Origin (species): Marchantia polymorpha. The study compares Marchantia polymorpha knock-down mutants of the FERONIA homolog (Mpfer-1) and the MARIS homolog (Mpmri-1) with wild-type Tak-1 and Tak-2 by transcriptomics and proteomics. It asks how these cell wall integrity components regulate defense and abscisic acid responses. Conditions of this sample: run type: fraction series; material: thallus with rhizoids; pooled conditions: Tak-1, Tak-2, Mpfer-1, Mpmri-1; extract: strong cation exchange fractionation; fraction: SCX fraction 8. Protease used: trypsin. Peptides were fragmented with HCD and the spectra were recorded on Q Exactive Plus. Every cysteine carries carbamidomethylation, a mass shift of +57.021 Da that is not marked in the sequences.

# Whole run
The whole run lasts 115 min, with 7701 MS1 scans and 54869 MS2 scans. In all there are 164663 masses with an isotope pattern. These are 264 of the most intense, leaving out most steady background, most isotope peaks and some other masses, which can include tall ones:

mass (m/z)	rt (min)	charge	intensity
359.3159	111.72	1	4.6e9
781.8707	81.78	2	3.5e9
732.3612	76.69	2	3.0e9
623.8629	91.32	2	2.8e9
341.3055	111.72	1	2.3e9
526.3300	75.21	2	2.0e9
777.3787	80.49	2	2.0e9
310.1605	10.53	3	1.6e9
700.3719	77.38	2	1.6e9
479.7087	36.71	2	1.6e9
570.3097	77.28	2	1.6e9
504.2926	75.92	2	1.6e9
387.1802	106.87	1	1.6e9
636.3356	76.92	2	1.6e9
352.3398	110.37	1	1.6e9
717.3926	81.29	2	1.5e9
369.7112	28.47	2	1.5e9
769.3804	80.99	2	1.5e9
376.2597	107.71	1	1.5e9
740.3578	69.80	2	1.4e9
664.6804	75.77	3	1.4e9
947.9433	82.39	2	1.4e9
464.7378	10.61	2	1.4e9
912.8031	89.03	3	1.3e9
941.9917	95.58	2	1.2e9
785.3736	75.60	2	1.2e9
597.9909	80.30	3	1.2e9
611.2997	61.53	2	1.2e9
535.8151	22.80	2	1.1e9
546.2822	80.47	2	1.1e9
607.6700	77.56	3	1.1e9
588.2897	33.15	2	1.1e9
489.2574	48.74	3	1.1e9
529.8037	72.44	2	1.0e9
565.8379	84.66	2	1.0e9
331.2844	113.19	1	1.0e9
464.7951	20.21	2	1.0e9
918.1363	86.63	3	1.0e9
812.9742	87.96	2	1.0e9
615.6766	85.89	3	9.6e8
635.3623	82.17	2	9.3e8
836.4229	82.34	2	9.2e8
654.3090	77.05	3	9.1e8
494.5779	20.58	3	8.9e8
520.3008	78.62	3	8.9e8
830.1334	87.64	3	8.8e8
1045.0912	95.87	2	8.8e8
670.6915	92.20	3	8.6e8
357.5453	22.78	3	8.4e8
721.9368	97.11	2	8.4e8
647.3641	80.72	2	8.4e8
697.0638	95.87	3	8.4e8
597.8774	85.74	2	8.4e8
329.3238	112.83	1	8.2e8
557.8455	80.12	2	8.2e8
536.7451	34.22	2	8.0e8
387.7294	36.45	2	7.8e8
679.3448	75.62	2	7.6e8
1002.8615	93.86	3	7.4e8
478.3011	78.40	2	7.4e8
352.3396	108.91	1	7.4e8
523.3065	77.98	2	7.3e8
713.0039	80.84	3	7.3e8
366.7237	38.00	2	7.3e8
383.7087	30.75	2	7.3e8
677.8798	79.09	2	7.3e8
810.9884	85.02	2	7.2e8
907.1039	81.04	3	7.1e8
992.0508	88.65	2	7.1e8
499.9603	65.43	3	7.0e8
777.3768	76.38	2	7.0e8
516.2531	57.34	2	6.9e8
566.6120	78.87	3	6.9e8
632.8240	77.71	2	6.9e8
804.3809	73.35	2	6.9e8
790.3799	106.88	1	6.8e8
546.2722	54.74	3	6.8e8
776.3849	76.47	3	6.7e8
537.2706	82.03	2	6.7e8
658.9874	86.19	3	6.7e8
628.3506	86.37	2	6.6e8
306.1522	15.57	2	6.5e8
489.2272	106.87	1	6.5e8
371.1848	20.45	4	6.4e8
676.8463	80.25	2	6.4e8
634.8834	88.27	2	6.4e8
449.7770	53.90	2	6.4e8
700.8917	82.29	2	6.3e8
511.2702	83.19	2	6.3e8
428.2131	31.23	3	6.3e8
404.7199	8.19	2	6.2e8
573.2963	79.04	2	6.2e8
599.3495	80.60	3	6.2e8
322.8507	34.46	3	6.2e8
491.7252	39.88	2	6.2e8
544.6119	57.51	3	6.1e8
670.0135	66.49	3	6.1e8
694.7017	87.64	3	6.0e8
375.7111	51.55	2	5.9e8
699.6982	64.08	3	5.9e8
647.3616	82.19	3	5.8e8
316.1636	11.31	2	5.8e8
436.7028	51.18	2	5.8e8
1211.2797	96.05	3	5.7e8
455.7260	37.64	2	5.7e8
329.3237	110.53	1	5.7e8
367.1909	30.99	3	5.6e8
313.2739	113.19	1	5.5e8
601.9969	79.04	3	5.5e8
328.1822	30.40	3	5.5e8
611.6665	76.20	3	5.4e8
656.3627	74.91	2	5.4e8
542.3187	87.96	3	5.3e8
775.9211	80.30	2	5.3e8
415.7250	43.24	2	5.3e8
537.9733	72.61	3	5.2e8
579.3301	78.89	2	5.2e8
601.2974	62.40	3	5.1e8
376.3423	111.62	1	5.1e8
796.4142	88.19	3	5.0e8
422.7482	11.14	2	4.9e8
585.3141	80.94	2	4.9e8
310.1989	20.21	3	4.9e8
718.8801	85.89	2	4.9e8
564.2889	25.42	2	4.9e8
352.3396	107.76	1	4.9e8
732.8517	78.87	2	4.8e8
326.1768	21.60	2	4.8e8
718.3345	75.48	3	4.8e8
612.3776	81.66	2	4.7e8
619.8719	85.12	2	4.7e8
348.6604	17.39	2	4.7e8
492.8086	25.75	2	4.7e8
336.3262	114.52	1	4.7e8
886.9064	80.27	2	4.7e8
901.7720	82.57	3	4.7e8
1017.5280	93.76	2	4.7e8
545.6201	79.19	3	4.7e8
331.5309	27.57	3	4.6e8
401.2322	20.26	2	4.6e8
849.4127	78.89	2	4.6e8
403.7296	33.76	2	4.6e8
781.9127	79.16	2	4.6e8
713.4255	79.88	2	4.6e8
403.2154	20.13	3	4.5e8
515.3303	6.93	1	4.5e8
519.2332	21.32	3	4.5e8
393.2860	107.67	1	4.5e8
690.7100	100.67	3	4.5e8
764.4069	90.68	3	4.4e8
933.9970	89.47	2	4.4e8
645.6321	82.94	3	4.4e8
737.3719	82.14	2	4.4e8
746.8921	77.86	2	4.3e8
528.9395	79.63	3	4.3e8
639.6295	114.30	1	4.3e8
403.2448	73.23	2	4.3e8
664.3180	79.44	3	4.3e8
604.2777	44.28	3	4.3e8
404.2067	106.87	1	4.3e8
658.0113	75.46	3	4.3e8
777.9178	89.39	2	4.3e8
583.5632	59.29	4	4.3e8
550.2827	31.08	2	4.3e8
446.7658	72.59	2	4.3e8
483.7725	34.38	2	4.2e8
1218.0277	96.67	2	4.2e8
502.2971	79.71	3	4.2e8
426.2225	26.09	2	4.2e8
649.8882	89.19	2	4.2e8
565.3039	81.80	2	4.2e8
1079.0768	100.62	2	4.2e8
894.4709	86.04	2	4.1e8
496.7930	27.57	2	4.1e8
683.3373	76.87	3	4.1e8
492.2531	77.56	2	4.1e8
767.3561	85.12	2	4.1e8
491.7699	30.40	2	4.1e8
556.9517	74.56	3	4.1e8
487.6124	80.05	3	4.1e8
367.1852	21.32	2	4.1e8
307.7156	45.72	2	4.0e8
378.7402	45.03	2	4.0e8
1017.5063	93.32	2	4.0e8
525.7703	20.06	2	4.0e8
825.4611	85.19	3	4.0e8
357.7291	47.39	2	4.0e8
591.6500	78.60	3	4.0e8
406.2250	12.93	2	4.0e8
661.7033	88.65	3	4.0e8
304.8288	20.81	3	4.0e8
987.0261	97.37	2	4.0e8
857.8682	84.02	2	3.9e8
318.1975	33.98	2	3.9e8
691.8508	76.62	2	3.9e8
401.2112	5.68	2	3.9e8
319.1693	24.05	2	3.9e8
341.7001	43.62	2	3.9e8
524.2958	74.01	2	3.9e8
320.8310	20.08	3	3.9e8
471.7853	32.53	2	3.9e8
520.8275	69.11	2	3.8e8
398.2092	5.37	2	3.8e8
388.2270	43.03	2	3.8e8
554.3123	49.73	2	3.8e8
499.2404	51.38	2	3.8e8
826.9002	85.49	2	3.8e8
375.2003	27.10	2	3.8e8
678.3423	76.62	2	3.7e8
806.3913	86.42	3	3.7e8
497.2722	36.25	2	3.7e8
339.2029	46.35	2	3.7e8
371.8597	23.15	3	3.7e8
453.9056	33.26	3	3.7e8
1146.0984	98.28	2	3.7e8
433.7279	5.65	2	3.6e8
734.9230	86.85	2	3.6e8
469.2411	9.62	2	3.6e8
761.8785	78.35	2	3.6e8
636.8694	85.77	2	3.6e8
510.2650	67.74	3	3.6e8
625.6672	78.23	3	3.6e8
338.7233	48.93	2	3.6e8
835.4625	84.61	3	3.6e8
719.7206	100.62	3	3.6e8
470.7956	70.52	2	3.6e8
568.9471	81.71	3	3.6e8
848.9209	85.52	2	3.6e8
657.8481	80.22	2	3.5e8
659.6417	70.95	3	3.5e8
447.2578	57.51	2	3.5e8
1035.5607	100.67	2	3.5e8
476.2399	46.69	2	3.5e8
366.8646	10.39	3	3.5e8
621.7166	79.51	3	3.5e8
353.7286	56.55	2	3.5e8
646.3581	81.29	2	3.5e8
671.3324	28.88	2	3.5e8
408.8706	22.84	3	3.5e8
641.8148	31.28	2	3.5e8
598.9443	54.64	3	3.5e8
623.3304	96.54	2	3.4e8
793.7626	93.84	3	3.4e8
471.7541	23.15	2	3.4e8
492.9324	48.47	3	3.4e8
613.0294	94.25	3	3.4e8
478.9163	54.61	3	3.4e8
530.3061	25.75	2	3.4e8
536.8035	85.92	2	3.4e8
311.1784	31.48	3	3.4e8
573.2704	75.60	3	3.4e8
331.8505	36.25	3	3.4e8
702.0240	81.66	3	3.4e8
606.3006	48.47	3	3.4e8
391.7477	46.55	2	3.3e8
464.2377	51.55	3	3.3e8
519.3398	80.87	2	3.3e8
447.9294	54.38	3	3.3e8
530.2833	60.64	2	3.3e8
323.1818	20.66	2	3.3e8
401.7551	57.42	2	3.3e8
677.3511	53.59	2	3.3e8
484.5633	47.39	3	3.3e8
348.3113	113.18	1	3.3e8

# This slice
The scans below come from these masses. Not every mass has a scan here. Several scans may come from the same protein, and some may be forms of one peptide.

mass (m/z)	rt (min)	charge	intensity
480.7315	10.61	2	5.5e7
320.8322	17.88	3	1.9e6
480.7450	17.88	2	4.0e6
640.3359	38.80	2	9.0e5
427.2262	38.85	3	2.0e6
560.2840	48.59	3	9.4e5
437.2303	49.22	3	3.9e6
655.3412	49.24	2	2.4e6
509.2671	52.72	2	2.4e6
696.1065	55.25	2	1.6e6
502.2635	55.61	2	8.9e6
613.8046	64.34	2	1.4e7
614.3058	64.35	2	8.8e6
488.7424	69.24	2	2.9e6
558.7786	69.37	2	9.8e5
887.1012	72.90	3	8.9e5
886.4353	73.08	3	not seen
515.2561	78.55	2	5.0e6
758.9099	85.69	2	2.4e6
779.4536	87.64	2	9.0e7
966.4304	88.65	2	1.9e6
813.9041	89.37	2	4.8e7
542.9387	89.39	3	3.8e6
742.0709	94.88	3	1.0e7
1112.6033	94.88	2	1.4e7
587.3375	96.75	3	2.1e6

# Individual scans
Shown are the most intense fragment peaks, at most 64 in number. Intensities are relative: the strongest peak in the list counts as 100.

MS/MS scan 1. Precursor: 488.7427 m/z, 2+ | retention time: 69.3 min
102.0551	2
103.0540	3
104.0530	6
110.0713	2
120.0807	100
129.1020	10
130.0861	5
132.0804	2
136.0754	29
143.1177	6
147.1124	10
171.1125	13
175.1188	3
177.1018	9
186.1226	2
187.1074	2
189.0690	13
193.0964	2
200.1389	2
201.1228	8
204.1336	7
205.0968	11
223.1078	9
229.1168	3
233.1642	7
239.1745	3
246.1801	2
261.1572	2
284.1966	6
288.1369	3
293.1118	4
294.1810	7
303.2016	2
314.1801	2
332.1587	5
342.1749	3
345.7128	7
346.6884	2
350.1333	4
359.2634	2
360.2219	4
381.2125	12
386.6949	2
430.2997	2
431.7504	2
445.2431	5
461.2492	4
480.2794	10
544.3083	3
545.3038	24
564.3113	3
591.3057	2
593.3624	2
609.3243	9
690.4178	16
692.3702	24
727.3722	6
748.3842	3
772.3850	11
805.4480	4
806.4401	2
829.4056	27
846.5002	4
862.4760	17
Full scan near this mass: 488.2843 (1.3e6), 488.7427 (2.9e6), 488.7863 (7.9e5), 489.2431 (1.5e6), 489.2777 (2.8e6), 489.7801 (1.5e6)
Identified fragments: 102.0551 [immonium E]; 120.0807 [immonium F]; 129.1020 [y(1)-18]; 130.0861 [y(1)-17]; 136.0754 [immonium Y]; 147.1124 [y(1)]; 177.1018 [a(2)]; 187.1074 [internal VS]; 201.1228 [internal EV-28]; 205.0968 [b(2)]; 229.1168 [internal EV]; 293.1118 [internal YE]; 294.1810 [y(2)]; 350.1333 [internal GYE]; 381.2125 [y(3)]; 386.6949 [y(6)^2]; 480.2794 [y(4)]; 591.3057 [y(5)-18]; 609.3243 [y(5)]; 772.3850 [y(6)]; 829.4056 [y(7)]
Best hit: FGYEVSFK - 99%

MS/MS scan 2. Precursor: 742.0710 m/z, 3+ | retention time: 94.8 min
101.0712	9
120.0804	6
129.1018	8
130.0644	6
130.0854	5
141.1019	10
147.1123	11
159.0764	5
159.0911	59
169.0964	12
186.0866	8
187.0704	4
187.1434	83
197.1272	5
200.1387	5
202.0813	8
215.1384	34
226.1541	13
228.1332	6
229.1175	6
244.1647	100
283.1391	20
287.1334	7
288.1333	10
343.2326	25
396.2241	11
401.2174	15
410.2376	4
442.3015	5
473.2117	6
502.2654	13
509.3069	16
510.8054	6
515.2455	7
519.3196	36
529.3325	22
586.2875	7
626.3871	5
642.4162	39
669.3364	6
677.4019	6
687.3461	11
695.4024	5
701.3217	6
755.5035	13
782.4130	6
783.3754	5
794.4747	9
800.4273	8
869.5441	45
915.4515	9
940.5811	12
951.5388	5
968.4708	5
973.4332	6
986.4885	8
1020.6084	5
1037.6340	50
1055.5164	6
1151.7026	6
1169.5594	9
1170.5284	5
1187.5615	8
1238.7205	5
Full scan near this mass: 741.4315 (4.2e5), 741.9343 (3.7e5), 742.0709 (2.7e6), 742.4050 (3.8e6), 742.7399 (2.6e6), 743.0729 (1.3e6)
Identified fragments: 101.0712 [immonium Q]; 129.1018 [y(1)-18]; 130.0854 [y(1)-17]; 141.1019 [internal PA-28]; 147.1123 [y(1)]; 159.0764 [internal TG]; 159.0911 [immonium W]; 169.0964 [internal PA]; 186.0866 [internal GQ]; 187.0704 [internal DA]; 187.1434 [a(2)]; 197.1272 [b(2)-18]; 200.1387 [internal NI-28]; 202.0813 [internal SN]; 215.1384 [b(2)]; 226.1541 [y(2)-18]; 228.1332 [internal NI]; 229.1175 [internal LD]; 244.1647 [y(2)]; 283.1391 [internal NPA]; 287.1334 [internal TGQ]; 288.1333 [internal WT]; 343.2326 [y(3)]; 396.2241 [internal PANI]; 401.2174 [b(3)]; 442.3015 [y(4)]; 473.2117 [internal WTGQ]; 502.2654 [b(4)]; 509.3069 [internal PANIL]; 510.8054 [y(10)-17^2]; 519.3196 [y(10)^2]; 529.3325 [y(5)]; 642.4162 [y(6)]; 669.3364 [b(6)-18]; 687.3461 [b(6)]; 755.5035 [y(7)]; 782.4130 [b(7)-18]; 800.4273 [b(7)]; 869.5441 [y(8)]; 915.4515 [b(8)]; 940.5811 [y(9)]; 968.4708 [b(9)-18]; 986.4885 [b(9)]; 1020.6084 [y(10)-17]; 1037.6340 [y(10)]; 1055.5164 [b(10)-18]; 1169.5594 [b(11)-18]; 1170.5284 [b(11)-17]; 1187.5615 [b(11)]
Best hit: TLWTGQLDASNPANILSVVPK - 99%

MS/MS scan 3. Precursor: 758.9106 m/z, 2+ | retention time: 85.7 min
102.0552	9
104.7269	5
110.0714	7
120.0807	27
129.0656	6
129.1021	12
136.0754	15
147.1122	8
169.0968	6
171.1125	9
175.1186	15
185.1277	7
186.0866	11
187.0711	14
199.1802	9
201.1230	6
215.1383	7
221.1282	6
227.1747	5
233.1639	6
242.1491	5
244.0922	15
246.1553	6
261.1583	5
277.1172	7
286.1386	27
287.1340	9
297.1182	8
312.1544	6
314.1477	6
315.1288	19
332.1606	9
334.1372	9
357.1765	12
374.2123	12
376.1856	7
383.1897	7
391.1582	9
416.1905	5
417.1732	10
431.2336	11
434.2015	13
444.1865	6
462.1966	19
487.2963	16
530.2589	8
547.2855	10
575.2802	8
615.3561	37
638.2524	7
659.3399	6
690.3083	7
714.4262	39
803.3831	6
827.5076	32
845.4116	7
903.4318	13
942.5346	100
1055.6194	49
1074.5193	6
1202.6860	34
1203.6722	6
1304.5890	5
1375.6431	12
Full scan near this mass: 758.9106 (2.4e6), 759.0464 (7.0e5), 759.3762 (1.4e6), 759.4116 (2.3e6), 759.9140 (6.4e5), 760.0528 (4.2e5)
Identified fragments: 102.0552 [immonium E]; 120.0807 [immonium F]; 129.0656 [b(2)]; 175.1186 [y(1)]; 186.0866 [b(3)]; 187.0711 [internal GE]; 233.1639 [internal FI-28]; 242.1491 [internal QL]; 244.0922 [internal GGE]; 246.1553 [y(2)]; 261.1583 [internal FI]; 277.1172 [internal EF]; 287.1340 [a(4)]; 297.1182 [b(4)-18]; 315.1288 [b(4)]; 334.1372 [internal GEF]; 374.2123 [y(3)]; 376.1856 [internal FID]; 391.1582 [internal GGEF]; 434.2015 [a(5)]; 444.1865 [b(5)-18]; 462.1966 [b(5)]; 487.2963 [y(4)]; 547.2855 [a(6)]; 575.2802 [b(6)]; 615.3561 [y(5)]; 690.3083 [b(7)]; 714.4262 [y(6)]; 827.5076 [y(7)]; 942.5346 [y(8)]; 1055.6194 [y(9)]; 1202.6860 [y(10)]
Best hit: AGGEFIDLVQLQAR - 99%

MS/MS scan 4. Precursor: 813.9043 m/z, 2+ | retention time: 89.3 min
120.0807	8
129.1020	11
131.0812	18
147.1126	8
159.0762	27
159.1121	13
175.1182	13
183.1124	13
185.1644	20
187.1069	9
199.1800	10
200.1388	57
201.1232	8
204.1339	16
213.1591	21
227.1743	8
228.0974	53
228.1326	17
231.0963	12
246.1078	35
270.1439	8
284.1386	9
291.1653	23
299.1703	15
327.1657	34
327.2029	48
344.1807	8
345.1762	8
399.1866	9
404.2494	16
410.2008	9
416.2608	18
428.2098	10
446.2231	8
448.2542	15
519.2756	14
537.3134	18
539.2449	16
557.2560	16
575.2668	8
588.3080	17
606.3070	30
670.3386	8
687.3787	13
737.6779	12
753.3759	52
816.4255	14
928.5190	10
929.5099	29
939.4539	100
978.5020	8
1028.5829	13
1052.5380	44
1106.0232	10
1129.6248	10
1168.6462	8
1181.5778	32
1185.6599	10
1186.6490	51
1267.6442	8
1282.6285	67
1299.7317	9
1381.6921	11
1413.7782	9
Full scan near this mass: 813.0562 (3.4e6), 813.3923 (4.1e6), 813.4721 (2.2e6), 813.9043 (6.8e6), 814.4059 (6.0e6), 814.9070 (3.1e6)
Identified fragments: 120.0807 [immonium F]; 129.1020 [y(1)-18]; 131.0812 [a(2)]; 147.1126 [y(1)]; 159.0762 [b(2)]; 183.1124 [internal VT-18]; 187.1069 [y(2)-17]; 201.1232 [internal VT]; 204.1339 [y(2)]; 228.0974 [b(3)-18]; 231.0963 [internal TE]; 246.1078 [b(3)]; 291.1653 [y(3)]; 327.1657 [b(4)-18]; 344.1807 [internal TEI]; 345.1762 [b(4)]; 404.2494 [y(4)]; 428.2098 [b(5)-18]; 446.2231 [b(5)]; 519.2756 [y(5)]; 557.2560 [b(6)-18]; 575.2668 [b(6)]; 606.3070 [y(6)]; 670.3386 [b(7)-18]; 753.3759 [y(7)]; 939.4539 [y(8)]; 1052.5380 [y(9)]; 1181.5778 [y(10)]; 1282.6285 [y(11)]; 1381.6921 [y(12)]
Best hit: SASVTEIWFSDLSGK - 99%
Further peaks fit a co-eluting peptide: IVNIGTVLQVGDGIAR [z=2] - 175.1182 [y(1)]; 213.1591 [b(2)]; 327.2029 [b(3)]; 416.2608 [y(4)]; 588.3080 [y(6)]; 687.3787 [y(7)]; 928.5190 [y(9)]; 1185.6599 [y(12)]

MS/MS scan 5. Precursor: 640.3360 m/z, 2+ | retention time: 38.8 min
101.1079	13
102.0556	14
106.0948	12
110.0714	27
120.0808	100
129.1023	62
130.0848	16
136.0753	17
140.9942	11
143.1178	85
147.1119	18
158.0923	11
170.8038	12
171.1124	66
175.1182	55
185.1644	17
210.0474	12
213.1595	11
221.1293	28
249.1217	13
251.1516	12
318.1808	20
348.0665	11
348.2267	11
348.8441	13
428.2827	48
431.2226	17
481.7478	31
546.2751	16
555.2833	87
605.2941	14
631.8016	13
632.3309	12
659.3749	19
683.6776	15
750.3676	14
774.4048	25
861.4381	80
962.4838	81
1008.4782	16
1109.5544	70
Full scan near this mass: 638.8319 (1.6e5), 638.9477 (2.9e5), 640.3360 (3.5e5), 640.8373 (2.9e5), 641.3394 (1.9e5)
Identified fragments: 101.1079 [immonium K]; 120.0808 [immonium F]; 143.1178 [a(2)]; 158.0923 [y(1)-17]; 171.1124 [b(2)]; 175.1182 [y(1)]; 221.1293 [internal FT-28]; 249.1217 [internal FT]; 318.1808 [b(3)]; 431.2226 [y(7)^2]; 481.7478 [y(8)^2]; 546.2751 [y(9)-18^2]; 555.2833 [y(9)^2]; 659.3749 [y(5)]; 774.4048 [y(6)]; 861.4381 [y(7)]; 962.4838 [y(8)]; 1109.5544 [y(9)]
Best hit: AVFTSDDQLKR - 99%

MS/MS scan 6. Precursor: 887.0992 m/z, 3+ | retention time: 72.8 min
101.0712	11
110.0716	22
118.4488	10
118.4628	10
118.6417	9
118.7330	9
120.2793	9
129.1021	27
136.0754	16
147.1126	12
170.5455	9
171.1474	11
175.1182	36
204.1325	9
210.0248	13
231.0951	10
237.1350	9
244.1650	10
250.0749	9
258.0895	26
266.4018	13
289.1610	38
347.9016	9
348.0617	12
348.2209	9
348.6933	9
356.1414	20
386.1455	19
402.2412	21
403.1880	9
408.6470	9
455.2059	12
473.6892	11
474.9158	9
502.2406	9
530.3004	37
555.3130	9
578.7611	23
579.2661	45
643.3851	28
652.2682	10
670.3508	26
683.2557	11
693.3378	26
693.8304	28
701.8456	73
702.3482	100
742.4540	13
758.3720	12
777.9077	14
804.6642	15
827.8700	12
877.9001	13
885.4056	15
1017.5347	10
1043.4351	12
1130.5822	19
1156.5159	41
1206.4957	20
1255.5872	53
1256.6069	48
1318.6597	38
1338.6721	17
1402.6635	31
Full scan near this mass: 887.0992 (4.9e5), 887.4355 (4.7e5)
Identified fragments: 101.0712 [immonium Q]; 110.0716 [immonium H]; 136.0754 [immonium Y]; 175.1182 [y(1)]; 289.1610 [y(2)]; 386.1455 [internal PCQ]; 402.2412 [y(3)]; 530.3004 [y(4)]; 578.7611 [b(11)^2]; 579.2661 [b(11)^2 iso1]; 643.3851 [y(5)]; 693.3378 [y(11)-17^2]; 701.8456 [y(11)^2]; 702.3482 [y(11)^2 iso1]; 742.4540 [y(6)]; 885.4056 [b(8)]; 1017.5347 [y(8)]; 1156.5159 [b(11)]; 1255.5872 [b(12)]; 1402.6635 [y(11)]
Best hit: IPEHYSGTVGDVPCQQM[Oxidation]VIQLNR with an M+2 precursor - 90%

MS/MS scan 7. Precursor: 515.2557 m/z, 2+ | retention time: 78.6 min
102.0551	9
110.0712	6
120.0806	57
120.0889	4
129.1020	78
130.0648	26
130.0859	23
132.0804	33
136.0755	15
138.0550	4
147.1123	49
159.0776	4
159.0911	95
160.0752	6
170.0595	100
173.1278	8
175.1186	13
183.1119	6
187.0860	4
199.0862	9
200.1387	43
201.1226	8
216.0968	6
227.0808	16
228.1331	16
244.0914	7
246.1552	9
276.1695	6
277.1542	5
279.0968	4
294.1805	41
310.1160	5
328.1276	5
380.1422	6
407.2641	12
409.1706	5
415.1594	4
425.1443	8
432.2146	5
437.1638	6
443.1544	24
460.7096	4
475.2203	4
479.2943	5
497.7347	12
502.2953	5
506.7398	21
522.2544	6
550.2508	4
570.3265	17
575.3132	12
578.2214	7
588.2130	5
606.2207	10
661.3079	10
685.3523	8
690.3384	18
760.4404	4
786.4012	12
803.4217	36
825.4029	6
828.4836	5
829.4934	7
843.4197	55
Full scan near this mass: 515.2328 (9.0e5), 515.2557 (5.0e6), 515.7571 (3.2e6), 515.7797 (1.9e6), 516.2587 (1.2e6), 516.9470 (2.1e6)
Identified fragments: 120.0806 [immonium F]; 129.1020 [y(1)-18]; 130.0859 [y(1)-17]; 136.0755 [immonium Y]; 147.1123 [y(1)]; 159.0911 [immonium W]; 276.1695 [y(2)-18]; 277.1542 [y(2)-17]; 294.1805 [y(2)]; 380.1422 [internal TDY]; 407.2641 [y(3)]; 437.1638 [internal GTDY]; 506.7398 [prec-17^2]; 570.3265 [y(4)]; 685.3523 [y(5)]; 786.4012 [y(6)]; 843.4197 [y(7)]
Best hit: WGTDYLFK - 99%

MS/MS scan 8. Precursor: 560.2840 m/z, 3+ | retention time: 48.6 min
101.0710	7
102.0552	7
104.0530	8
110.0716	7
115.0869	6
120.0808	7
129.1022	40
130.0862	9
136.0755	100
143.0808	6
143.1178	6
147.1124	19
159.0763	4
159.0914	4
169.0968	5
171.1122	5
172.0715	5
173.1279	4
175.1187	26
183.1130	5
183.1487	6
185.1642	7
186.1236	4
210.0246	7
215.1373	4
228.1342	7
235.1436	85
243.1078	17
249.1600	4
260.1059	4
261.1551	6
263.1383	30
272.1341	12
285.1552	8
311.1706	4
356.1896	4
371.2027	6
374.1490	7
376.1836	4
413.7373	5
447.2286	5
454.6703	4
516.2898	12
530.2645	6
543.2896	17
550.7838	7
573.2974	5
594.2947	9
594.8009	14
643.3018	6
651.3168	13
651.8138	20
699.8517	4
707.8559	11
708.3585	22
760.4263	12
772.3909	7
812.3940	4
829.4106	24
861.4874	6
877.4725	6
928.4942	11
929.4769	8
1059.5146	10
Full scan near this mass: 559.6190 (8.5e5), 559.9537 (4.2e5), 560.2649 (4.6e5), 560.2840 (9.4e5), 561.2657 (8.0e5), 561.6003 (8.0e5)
Identified fragments: 104.0530 [immonium M]; 129.1022 [y(1)-18]; 130.0862 [y(1)-17]; 136.0755 [immonium Y]; 147.1124 [y(1)]; 235.1436 [a(2)]; 260.1059 [internal GAM]; 263.1383 [b(2)]; 311.1706 [internal VGGP]; 376.1836 [y(3)]; 530.2645 [y(10)^2]; 594.2947 [y(12)^2]; 594.8009 [y(12)^2 iso1]; 643.3018 [y(13)-17^2]; 651.8138 [y(13)^2]; 699.8517 [b(14)-18^2]; 708.3585 [y(14)^2]; 772.3909 [y(7)]; 812.3940 [y(8)-17]; 829.4106 [y(8)]; 928.4942 [y(9)]; 1059.5146 [y(10)]
Best hit: YVIN[Deamidated]GAMVGGPNKNDK with an M+1 precursor - 65%; else YVINGAMVGGPNKNDK with an M+2 precursor - 25%
Deamidation and a 13C precursor both add about 1 Da.

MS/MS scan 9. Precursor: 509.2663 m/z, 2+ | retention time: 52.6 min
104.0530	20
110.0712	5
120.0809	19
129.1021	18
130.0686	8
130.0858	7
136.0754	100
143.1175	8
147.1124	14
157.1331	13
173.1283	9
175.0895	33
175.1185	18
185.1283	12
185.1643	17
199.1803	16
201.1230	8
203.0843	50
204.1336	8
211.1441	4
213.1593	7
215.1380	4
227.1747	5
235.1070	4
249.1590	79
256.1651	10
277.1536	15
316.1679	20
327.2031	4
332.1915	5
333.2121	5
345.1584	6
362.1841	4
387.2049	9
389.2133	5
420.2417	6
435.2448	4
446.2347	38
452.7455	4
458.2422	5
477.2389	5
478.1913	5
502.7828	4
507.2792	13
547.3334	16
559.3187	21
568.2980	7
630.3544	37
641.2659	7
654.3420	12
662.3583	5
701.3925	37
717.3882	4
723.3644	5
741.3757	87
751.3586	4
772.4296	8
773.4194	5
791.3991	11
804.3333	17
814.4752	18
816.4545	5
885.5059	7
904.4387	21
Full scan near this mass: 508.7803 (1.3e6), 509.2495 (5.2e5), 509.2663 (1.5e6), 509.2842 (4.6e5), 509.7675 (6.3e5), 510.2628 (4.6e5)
Identified fragments: 120.0809 [immonium F]; 129.1021 [y(1)-18]; 130.0858 [y(1)-17]; 136.0754 [immonium Y]; 147.1124 [y(1)]; 249.1590 [a(2)]; 277.1536 [b(2)]; 333.2121 [y(3)]; 362.1841 [y(7)-18^2]; 420.2417 [y(4)]; 507.2792 [y(5)]; 654.3420 [y(6)]; 723.3644 [y(7)-18]; 741.3757 [y(7)]; 904.4387 [y(8)]
Best hit: LYSFSSSVK - 99%

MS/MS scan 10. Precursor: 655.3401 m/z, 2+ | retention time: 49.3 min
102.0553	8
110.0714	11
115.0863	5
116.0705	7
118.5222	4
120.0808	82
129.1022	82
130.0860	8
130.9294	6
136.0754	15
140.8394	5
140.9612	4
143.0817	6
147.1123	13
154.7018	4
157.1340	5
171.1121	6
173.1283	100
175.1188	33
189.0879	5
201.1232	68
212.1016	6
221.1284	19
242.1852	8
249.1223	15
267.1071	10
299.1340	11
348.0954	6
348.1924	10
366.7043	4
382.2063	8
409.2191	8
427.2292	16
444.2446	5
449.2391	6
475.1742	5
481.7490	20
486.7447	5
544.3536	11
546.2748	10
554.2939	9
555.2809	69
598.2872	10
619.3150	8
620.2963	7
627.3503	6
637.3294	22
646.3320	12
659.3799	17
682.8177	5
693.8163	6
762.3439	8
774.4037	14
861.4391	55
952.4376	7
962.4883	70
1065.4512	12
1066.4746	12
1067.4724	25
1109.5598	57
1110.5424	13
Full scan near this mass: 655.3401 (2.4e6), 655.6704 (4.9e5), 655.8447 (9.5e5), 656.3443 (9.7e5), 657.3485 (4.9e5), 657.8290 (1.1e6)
Identified fragments: 120.0808 [immonium F]; 173.1283 [a(2)]; 175.1188 [y(1)]; 189.0879 [internal TS]; 201.1232 [b(2)]; 221.1284 [internal FT-28]; 242.1852 [internal LK]; 249.1223 [internal FT]; 348.1924 [b(3)]; 449.2391 [b(4)]; 481.7490 [y(8)^2]; 544.3536 [y(4)]; 546.2748 [y(9)-18^2]; 555.2809 [y(9)^2]; 646.3320 [prec-18^2]; 659.3799 [y(5)]; 774.4037 [y(6)]; 861.4391 [y(7)]; 962.4883 [y(8)]; 1109.5598 [y(9)]
Best hit: SLFTSDDQLKR - 99%

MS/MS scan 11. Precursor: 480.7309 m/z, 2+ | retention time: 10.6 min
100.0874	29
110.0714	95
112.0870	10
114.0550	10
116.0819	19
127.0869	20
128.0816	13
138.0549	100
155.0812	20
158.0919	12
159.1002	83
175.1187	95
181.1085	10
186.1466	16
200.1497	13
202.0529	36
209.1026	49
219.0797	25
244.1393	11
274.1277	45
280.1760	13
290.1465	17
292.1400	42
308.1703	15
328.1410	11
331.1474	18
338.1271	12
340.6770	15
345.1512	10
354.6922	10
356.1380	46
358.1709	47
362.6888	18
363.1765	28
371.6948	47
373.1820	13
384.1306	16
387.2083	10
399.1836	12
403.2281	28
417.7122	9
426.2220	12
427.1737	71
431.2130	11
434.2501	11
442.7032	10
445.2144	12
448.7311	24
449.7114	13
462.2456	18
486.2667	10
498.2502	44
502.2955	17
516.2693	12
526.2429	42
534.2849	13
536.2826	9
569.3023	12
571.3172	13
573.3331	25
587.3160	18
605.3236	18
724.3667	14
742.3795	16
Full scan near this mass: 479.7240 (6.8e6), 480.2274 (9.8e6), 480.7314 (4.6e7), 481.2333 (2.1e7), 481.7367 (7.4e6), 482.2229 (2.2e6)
Identified fragments: -
Best hit: not identified

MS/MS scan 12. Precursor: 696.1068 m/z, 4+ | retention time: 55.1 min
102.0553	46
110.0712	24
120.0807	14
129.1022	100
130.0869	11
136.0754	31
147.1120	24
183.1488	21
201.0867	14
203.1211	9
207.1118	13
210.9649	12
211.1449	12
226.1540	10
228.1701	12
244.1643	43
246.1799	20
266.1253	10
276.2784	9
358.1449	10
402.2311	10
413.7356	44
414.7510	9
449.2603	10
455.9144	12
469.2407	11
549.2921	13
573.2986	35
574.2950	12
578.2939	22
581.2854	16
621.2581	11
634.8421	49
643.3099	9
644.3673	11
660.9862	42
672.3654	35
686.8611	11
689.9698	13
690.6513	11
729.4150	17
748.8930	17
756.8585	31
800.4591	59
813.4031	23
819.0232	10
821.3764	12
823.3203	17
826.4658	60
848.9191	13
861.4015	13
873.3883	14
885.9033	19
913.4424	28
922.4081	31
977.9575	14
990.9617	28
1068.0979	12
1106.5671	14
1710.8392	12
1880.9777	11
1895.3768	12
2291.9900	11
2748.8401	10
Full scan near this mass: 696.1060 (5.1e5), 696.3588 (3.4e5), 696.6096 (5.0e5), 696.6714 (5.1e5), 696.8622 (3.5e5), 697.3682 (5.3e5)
Identified fragments: 102.0553 [immonium E]; 129.1022 [y(1)-18]; 130.0869 [y(1)-17]; 147.1120 [y(1)]; 183.1488 [internal PI-28]; 201.0867 [internal EA]; 211.1449 [internal PI]; 226.1540 [internal KP]; 228.1701 [y(2)-18]; 246.1799 [y(2)]; 413.7356 [y(7)^2]; 449.2603 [b(8)^2]; 455.9144 [b(12)^3]; 573.2986 [b(5)]; 578.2939 [y(10)^2]; 581.2854 [internal PPKEE]; 634.8421 [b(11)^2]; 644.3673 [a(6)]; 660.9862 [y(17)^3]; 672.3654 [b(6)]; 729.4150 [y(6)]; 748.8930 [b(13)^2]; 756.8585 [y(13)^2]; 800.4591 [b(7)]; 813.4031 [b(14)^2]; 821.3764 [y(14)^2]; 826.4658 [y(7)]; 848.9191 [b(15)^2]; 885.9033 [y(15)^2]; 913.4424 [b(16)^2]; 977.9575 [b(17)^2]; 990.9617 [y(17)^2]
Best hit: RSTVEVKPIEEPMEAEEPPKEEVK with an M+1 precursor - 99%

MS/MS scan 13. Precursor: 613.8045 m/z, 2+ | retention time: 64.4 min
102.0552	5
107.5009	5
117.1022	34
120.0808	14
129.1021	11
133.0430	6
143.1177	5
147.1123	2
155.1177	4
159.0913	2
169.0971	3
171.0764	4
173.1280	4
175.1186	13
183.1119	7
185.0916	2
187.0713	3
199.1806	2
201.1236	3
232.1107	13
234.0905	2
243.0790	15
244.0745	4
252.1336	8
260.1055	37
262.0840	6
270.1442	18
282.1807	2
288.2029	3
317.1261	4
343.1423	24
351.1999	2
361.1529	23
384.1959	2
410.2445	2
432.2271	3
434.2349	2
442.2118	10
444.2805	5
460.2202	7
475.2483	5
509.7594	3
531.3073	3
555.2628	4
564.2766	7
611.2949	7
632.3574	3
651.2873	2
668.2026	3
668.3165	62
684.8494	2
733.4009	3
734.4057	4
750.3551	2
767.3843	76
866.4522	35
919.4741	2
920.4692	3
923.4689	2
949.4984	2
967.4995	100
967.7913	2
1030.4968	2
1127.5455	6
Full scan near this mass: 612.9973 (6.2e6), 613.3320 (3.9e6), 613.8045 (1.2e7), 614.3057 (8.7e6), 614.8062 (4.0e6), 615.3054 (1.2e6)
Identified fragments: 133.0430 [immonium C(cam)]; 173.1280 [internal TV-28]; 175.1186 [y(1)]; 183.1119 [internal TV-18]; 201.1236 [internal TV]; 232.1107 [a(2)]; 234.0905 [internal CT-28]; 244.0745 [internal CT-18]; 260.1055 [b(2)]; 262.0840 [internal CT]; 288.2029 [y(2)]; 317.1261 [internal VGC]; 343.1423 [b(3)-18]; 361.1529 [b(3)]; 384.1959 [y(6)^2]; 432.2271 [a(4)]; 434.2349 [y(3)-17]; 442.2118 [b(4)-18]; 460.2202 [b(4)]; 475.2483 [y(8)-18^2]; 555.2628 [y(9)-18^2]; 611.2949 [y(4)]; 651.2873 [y(5)-17]; 668.3165 [y(5)]; 750.3551 [y(6)-17]; 767.3843 [y(6)]; 866.4522 [y(7)]; 949.4984 [y(8)-18]; 967.4995 [y(8)]
Best hit: VCTVVGCYIR - 99%

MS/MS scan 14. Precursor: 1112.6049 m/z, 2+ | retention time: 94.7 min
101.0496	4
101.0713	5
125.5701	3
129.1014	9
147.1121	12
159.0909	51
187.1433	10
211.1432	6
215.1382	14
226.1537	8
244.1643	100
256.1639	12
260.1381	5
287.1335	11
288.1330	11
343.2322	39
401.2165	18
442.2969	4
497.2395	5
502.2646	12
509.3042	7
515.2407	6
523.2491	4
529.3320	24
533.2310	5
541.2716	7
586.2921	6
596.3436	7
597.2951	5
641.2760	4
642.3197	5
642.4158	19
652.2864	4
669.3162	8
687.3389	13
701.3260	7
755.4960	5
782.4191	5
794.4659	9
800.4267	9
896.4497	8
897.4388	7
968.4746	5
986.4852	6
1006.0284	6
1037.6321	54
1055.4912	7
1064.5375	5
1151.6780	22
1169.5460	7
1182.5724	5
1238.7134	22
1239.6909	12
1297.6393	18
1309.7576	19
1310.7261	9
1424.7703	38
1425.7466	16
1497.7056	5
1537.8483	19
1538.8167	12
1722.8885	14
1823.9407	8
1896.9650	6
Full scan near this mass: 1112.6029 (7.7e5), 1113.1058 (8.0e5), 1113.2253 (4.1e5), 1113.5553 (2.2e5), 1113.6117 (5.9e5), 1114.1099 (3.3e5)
Same neutral mass as scan 2, at another charge and at about the same time. The peaks in common include that scan's y(1), y(2), y(3), y(4), y(5), y(6), y(7) and y(10).
Identified fragments: 101.0713 [immonium Q]; 129.1014 [y(1)-18]; 147.1121 [y(1)]; 159.0909 [immonium W]; 187.1433 [a(2)]; 215.1382 [b(2)]; 226.1537 [y(2)-18]; 244.1643 [y(2)]; 260.1381 [internal WT-28]; 287.1335 [internal TGQ]; 288.1330 [internal WT]; 343.2322 [y(3)]; 401.2165 [b(3)]; 442.2969 [y(4)]; 502.2646 [b(4)]; 509.3042 [internal PANIL]; 529.3320 [y(5)]; 541.2716 [b(5)-18]; 642.4158 [y(6)]; 687.3389 [b(6)]; 755.4960 [y(7)]; 782.4191 [b(7)-18]; 800.4267 [b(7)]; 897.4388 [b(8)-18]; 968.4746 [b(9)-18]; 986.4852 [b(9)]; 1037.6321 [y(10)]; 1151.6780 [y(11)]; 1169.5460 [b(11)-18]; 1238.7134 [y(12)]; 1424.7703 [y(14)]; 1537.8483 [y(15)]
Best hit: TLWTGQLDASNPANILSVVPK - 99%

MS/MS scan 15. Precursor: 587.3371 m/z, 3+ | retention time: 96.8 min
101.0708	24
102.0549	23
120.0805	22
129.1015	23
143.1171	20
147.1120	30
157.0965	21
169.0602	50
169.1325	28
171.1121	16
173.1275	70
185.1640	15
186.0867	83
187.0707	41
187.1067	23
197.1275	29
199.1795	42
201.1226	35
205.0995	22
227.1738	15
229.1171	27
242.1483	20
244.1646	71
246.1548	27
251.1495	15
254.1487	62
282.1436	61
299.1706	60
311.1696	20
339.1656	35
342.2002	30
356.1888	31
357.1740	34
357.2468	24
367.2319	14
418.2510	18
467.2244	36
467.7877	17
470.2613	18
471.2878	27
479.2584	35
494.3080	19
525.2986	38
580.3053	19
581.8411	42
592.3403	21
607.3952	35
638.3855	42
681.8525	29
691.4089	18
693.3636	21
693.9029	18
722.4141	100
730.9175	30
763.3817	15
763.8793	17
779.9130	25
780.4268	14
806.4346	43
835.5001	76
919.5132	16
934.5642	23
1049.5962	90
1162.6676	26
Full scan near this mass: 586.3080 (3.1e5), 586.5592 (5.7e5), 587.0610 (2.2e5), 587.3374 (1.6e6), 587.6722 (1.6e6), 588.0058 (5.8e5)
Identified fragments: 101.0708 [immonium Q]; 102.0549 [a(1)]; 129.1015 [y(1)-18]; 143.1171 [internal GL-28]; 147.1120 [y(1)]; 169.0602 [b(2)-18]; 171.1121 [internal GL]; 186.0867 [internal GQ]; 187.0707 [b(2)]; 199.1795 [internal LI-28]; 201.1226 [internal ID-28]; 227.1738 [internal LI]; 229.1171 [internal ID]; 242.1483 [internal QL]; 244.1646 [y(2)]; 251.1495 [internal LH]; 282.1436 [b(3)-18]; 299.1706 [internal LGQ]; 339.1656 [b(4)-18]; 342.2002 [internal LID]; 356.1888 [internal GLGQ]; 357.1740 [b(4)]; 357.2468 [y(3)]; 418.2510 [y(7)^2]; 467.2244 [b(5)-18]; 467.7877 [y(8)^2]; 470.2613 [internal QLID]; 479.2584 [internal LDLH]; 494.3080 [y(4)]; 525.2986 [y(9)^2]; 580.3053 [b(6)-18]; 581.8411 [y(10)^2]; 607.3952 [y(5)]; 638.3855 [y(11)^2]; 693.3636 [b(13)-18^2]; 693.9029 [y(12)-17^2]; 722.4141 [y(6)]; 730.9175 [y(13)^2]; 835.5001 [y(7)]; 934.5642 [y(8)]; 1049.5962 [y(9)]; 1162.6676 [y(10)]
Best hit: EGLGQLIDVLDLHLPK - 99%

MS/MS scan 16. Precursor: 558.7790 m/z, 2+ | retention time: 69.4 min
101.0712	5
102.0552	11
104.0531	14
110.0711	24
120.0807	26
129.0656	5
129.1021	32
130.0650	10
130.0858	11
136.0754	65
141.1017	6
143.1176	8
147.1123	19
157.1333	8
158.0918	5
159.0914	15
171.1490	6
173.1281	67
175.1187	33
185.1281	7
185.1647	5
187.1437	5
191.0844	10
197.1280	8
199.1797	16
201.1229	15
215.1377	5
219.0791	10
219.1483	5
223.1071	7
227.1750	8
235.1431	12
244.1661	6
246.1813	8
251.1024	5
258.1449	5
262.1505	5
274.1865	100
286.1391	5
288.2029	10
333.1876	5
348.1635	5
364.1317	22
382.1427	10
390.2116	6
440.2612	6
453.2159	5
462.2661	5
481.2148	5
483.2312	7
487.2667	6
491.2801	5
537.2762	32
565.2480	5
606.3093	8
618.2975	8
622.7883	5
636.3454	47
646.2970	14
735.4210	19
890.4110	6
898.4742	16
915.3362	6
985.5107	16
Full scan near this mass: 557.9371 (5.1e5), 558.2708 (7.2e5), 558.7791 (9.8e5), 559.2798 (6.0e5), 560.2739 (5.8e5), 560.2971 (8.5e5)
Identified fragments: 104.0531 [immonium M]; 120.0807 [immonium F]; 136.0754 [immonium Y]; 158.0918 [y(1)-17]; 175.1187 [y(1)]; 191.0844 [a(2)]; 219.0791 [b(2)]; 333.1876 [y(3)]; 364.1317 [b(3)-18]; 382.1427 [b(3)]; 453.2159 [a(4)]; 481.2148 [b(4)]; 537.2762 [y(5)]; 636.3454 [y(6)]; 735.4210 [y(7)]; 898.4742 [y(8)]; 985.5107 [y(9)]
Best hit: MSYVVGFGTR - 99%

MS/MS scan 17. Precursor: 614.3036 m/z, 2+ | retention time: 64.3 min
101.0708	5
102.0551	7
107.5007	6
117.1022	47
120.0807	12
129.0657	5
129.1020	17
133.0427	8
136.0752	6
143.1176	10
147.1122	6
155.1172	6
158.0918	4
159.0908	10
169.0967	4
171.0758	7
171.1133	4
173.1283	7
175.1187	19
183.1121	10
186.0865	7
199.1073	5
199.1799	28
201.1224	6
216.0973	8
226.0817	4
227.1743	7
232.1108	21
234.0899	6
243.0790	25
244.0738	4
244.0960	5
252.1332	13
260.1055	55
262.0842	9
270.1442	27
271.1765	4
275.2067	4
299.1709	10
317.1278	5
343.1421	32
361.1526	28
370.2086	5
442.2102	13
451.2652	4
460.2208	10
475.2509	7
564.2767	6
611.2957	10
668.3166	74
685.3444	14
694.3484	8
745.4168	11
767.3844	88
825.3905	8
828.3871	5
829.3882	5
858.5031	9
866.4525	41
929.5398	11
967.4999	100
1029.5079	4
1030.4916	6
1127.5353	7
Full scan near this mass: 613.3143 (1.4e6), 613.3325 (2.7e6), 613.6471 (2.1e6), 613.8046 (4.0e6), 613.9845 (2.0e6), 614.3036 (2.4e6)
Identified fragments: 133.0427 [immonium C(cam)]; 136.0752 [immonium Y]; 158.0918 [y(1)-17]; 173.1283 [internal TV-28]; 175.1187 [y(1)]; 183.1121 [internal TV-18]; 201.1224 [internal TV]; 232.1108 [a(2)]; 234.0899 [internal CT-28]; 244.0738 [internal CT-18]; 260.1055 [b(2)]; 262.0842 [internal CT]; 271.1765 [y(2)-17]; 317.1278 [internal VGC]; 343.1421 [b(3)-18]; 361.1526 [b(3)]; 442.2102 [b(4)-18]; 451.2652 [y(3)]; 460.2208 [b(4)]; 475.2509 [y(8)-18^2]; 611.2957 [y(4)]; 668.3166 [y(5)]; 767.3844 [y(6)]; 866.4525 [y(7)]; 967.4999 [y(8)]; 1127.5353 [y(9)]
Best hit: VCTVVGCYIR with an M+1 precursor - 99%

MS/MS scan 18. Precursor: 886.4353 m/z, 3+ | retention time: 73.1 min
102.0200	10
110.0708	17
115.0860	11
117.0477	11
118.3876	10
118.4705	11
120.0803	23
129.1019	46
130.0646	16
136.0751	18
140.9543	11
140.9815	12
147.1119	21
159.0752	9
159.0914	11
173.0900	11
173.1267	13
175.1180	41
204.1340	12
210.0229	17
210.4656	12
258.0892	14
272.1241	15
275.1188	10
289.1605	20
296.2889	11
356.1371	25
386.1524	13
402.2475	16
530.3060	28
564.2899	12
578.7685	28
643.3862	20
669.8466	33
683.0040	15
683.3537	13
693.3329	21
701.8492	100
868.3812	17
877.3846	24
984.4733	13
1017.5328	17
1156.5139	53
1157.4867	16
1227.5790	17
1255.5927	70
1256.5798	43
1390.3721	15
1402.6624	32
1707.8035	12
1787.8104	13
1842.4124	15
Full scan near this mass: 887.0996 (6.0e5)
Identified fragments: 110.0708 [immonium H]; 136.0751 [immonium Y]; 159.0752 [internal GT]; 175.1180 [y(1)]; 258.0892 [internal PC]; 272.1241 [internal VGD]; 289.1605 [y(2)]; 402.2475 [y(3)]; 530.3060 [y(4)]; 578.7685 [b(11)^2]; 643.3862 [y(5)]; 669.8466 [y(11)-64^2]; 693.3329 [y(11)-17^2]; 701.8492 [y(11)^2]; 984.4733 [b(9)]; 1017.5328 [y(8)]; 1156.5139 [b(11)]; 1255.5927 [b(12)]
Best hit: IPEHYSGTVGDVPCQQM[Oxidation]VIQLNR - 90%

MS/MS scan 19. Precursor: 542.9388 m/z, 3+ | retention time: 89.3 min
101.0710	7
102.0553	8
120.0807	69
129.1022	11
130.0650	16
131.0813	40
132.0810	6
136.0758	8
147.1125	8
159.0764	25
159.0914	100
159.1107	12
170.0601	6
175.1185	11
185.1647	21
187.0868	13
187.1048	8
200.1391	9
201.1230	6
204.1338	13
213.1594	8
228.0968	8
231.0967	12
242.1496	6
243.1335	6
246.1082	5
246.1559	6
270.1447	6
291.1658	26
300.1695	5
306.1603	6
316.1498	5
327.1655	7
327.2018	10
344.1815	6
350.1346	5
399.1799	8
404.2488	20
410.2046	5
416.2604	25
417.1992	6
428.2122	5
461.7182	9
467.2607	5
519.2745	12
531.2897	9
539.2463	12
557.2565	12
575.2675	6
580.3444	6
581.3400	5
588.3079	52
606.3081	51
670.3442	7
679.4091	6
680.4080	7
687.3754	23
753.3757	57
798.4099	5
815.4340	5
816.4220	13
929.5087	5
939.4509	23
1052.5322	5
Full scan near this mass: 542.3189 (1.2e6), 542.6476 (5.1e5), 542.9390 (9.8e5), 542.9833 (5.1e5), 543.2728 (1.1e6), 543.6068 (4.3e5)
Same neutral mass as scan 4, at another charge and at about the same time. The peaks in common include scan 4's y(2), y(3), y(4), y(5), y(6), y(7), y(8) and y(9).
Identified fragments: 102.0553 [immonium E]; 120.0807 [immonium F]; 129.1022 [y(1)-18]; 131.0813 [a(2)]; 147.1125 [y(1)]; 159.0764 [b(2)]; 159.0914 [immonium W]; 187.1048 [y(2)-17]; 201.1230 [internal VT]; 204.1338 [y(2)]; 228.0968 [b(3)-18]; 231.0967 [internal TE]; 243.1335 [internal EI]; 246.1082 [b(3)]; 291.1658 [y(3)]; 300.1695 [internal IW]; 316.1498 [internal SDL]; 327.1655 [b(4)-18]; 344.1815 [internal TEI]; 350.1346 [internal FSD]; 404.2488 [y(4)]; 417.1992 [internal SVTE]; 428.2122 [b(5)-18]; 461.7182 [y(8)-17^2]; 519.2745 [y(5)]; 557.2565 [b(6)-18]; 575.2675 [b(6)]; 606.3081 [y(6)]; 670.3442 [b(7)-18]; 753.3757 [y(7)]; 939.4509 [y(8)]; 1052.5322 [y(9)]
Best hit: SASVTEIWFSDLSGK - 99%
Further peaks fit a co-eluting peptide: IVNIGTVLQVGDGIAR [z=3] - 175.1185 [y(1)]; 213.1594 [b(2)]; 246.1559 [y(2)]; 327.2018 [b(3)]; 416.2604 [y(4)]; 531.2897 [y(5)]; 588.3079 [y(6)]; 687.3754 [y(7)]; 815.4340 [y(8)]

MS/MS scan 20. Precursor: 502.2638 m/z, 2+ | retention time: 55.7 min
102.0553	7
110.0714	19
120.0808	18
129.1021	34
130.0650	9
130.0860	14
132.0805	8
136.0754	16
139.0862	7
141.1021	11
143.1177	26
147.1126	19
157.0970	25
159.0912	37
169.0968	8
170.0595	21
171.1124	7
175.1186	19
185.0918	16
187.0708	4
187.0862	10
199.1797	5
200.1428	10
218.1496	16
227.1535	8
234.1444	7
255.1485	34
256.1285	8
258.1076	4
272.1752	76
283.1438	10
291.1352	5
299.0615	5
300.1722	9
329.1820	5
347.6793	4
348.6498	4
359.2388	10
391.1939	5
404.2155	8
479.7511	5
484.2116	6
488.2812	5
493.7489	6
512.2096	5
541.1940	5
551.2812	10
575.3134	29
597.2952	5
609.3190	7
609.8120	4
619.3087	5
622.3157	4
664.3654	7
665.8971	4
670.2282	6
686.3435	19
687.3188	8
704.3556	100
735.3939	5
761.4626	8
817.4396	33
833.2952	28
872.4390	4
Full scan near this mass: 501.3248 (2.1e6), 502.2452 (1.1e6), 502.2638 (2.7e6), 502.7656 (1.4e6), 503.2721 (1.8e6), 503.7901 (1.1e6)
Identified fragments: 102.0553 [immonium E]; 159.0912 [immonium W]; 175.1186 [y(1)]; 272.1752 [a(2)]; 300.1722 [b(2)]; 359.2388 [y(3)]; 488.2812 [y(4)]; 493.7489 [prec-17^2]; 575.3134 [y(5)]; 686.3435 [y(6)-18]; 704.3556 [y(6)]; 817.4396 [y(7)]
Best hit: WIESEALR - 99%

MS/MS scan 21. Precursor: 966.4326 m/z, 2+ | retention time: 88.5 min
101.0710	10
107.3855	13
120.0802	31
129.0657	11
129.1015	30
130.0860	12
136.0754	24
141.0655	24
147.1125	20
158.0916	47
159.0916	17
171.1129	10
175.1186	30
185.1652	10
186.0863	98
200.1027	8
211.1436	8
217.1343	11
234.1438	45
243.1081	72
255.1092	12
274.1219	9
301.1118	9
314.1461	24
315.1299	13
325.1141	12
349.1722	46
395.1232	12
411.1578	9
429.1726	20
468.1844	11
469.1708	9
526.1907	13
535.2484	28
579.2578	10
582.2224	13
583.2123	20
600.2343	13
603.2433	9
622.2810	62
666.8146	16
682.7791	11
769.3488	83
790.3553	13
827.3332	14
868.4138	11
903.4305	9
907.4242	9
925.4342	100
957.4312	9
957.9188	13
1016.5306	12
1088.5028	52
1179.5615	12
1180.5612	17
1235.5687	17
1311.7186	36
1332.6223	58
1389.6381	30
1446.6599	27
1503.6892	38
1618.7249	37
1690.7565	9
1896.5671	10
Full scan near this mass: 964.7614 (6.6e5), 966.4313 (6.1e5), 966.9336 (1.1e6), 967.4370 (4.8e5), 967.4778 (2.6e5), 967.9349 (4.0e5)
Identified fragments: 101.0710 [internal AG-28]; 120.0802 [immonium F]; 129.0657 [internal AG]; 129.1015 [y(1)-18]; 130.0860 [y(1)-17]; 136.0754 [immonium Y]; 147.1125 [y(1)]; 158.0916 [a(2)]; 159.0916 [immonium W]; 186.0863 [b(2)]; 200.1027 [internal AGA]; 234.1438 [y(2)]; 243.1081 [b(3)]; 301.1118 [internal GADG]; 314.1461 [b(4)]; 315.1299 [internal AGAD]; 349.1722 [y(3)]; 411.1578 [b(5)-18]; 429.1726 [b(5)]; 468.1844 [b(6)-18]; 469.1708 [b(6)-17]; 526.1907 [b(7)-17]; 535.2484 [y(4)]; 582.2224 [b(8)-18]; 583.2123 [b(8)-17]; 600.2343 [b(8)]; 622.2810 [y(5)]; 666.8146 [y(11)^2]; 769.3488 [y(6)]; 827.3332 [b(10)-17]; 868.4138 [y(7)]; 907.4242 [y(8)-18]; 925.4342 [y(8)]; 957.4312 [prec-18^2]; 957.9188 [prec-17^2]; 1088.5028 [y(9)]; 1235.5687 [y(10)]; 1332.6223 [y(11)]; 1389.6381 [y(12)]; 1446.6599 [y(13)]; 1503.6892 [y(14)]; 1618.7249 [y(15)]
Best hit: NAGADGGGPFYGVFSWDSK - 99%

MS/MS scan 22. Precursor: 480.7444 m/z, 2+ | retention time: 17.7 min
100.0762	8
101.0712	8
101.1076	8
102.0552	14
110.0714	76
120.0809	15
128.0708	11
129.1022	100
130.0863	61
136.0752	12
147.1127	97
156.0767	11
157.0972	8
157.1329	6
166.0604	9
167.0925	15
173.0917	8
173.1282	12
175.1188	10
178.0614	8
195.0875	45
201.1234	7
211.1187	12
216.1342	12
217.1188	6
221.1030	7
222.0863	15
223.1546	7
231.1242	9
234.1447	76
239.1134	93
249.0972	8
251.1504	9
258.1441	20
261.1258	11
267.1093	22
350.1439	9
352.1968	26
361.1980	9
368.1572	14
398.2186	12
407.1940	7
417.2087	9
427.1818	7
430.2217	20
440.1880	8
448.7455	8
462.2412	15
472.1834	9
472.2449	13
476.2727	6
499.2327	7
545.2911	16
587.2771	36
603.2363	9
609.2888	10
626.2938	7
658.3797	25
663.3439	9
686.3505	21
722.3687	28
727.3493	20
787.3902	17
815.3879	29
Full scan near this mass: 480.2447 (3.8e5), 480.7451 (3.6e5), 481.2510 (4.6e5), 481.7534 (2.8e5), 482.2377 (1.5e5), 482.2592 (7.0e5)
Identified fragments: 101.1076 [immonium K]; 110.0714 [immonium H]; 129.1022 [y(1)-18]; 130.0863 [y(1)-17]; 147.1127 [y(1)]; 211.1187 [a(2)]; 216.1342 [y(2)-18]; 217.1188 [y(2)-17]; 221.1030 [b(2)-18]; 223.1546 [internal HI-28]; 234.1447 [y(2)]; 239.1134 [b(2)]; 251.1504 [internal HI]; 261.1258 [internal IM[Oxidation]]; 352.1968 [b(3)]; 398.2186 [y(7)-64^2]; 430.2217 [y(7)^2]; 448.7455 [prec-64^2]; 499.2327 [b(4)]; 545.2911 [y(5)-64]; 609.2888 [y(5)]; 658.3797 [y(6)-64]; 663.3439 [b(6)-64]; 722.3687 [y(6)]; 727.3493 [b(6)]
Best hit: THIM[Oxidation]LDSK - 99%

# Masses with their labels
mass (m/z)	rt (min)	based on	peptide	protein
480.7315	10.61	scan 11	unknown	-
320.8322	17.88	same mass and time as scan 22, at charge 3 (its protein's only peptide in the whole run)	THIM[Oxidation]LDSK	CENP-V/GFA domain-containing protein (A0AAF6BLK6) (rests on one peptide)
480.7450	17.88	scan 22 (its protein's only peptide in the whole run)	THIM[Oxidation]LDSK	CENP-V/GFA domain-containing protein (A0AAF6BLK6) (rests on one peptide)
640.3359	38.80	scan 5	AVFTSDDQLKR	Peroxidase (A0A176WD68)
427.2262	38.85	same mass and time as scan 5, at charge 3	AVFTSDDQLKR	Peroxidase (A0A176WD68)
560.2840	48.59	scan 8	YVIN[Deamidated]GAMVGGPNKNDK with an M+1 precursor (uncertain)	Endoglucanase (A0A176W4R4)
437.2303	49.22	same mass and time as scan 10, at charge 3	SLFTSDDQLKR	a variant or close relative of Peroxidase (A0A176WD68)
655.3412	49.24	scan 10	SLFTSDDQLKR	a variant or close relative of Peroxidase (A0A176WD68)
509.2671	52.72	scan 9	LYSFSSSVK	Peroxidase (A0A176WD68)
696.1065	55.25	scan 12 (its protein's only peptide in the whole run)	RSTVEVKPIEEPMEAEEPPKEEVK with an M+1 precursor	DEK-C domain-containing protein (A0A176VFR9) (rests on one peptide)
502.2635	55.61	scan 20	WIESEALR	Endoglucanase (A0A176W4R4)
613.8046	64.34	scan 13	VCTVVGCYIR	Uncharacterized protein (A0A176WDF3)
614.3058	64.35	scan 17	VCTVVGCYIR with an M+1 precursor	Uncharacterized protein (A0A176WDF3)
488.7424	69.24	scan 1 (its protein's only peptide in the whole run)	FGYEVSFK	ND5 (rests on one peptide)
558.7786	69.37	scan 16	MSYVVGFGTR	Endoglucanase (A0A176W4R4)
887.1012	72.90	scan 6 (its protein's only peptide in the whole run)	IPEHYSGTVGDVPCQQM[Oxidation]VIQLNR with an M+2 precursor	Uncharacterized protein (A0A176VK53) (rests on one peptide)
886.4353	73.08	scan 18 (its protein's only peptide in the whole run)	IPEHYSGTVGDVPCQQM[Oxidation]VIQLNR	Uncharacterized protein (A0A176VK53) (rests on one peptide)
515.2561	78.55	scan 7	WGTDYLFK	Endoglucanase (A0A176W4R4)
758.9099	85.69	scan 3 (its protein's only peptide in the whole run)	AGGEFIDLVQLQAR	Lycopene epsilon-cyclase (A0AAF6BWK1) (rests on one peptide)
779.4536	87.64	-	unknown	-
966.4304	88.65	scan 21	NAGADGGGPFYGVFSWDSK	Endoglucanase (A0A176W4R4)
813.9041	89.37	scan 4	SASVTEIWFSDLSGK	Uncharacterized protein (A0A176WDF3)
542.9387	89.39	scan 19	SASVTEIWFSDLSGK	Uncharacterized protein (A0A176WDF3)
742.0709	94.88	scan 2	TLWTGQLDASNPANILSVVPK	Uncharacterized protein (A0A176WDF3)
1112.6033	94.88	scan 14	TLWTGQLDASNPANILSVVPK	Uncharacterized protein (A0A176WDF3)
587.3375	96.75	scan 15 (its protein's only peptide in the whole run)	EGLGQLIDVLDLHLPK	DEK-C domain-containing protein (A0A176VFR9) (rests on one peptide)

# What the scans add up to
- Scans 2, 4, 13, 14, 17 and 19: 3 peptides of Uncharacterized protein (AXG93_2018s1110, A0A176WDF3). These scans cover residues 57-66 and 107-142 of its 150 residues.
- Scans 5, 9 and 10: 3 peptides of Peroxidase (AXG93_4877s1250, A0A176WD68) or of its close relatives.
- Scans 7, 8, 16, 20 and 21: 5 peptides of Endoglucanase (AXG93_3911s1370, A0A176W4R4). These scans cover residues 203-210, 360-378, 473-480, 498-507 and 543-558 of its 620 residues.
- Scans 12 and 15: 2 peptides of DEK-C domain-containing protein (AXG93_2958s1190, A0A176VFR9). These scans cover residues 188-211 and 335-350 of its 798 residues.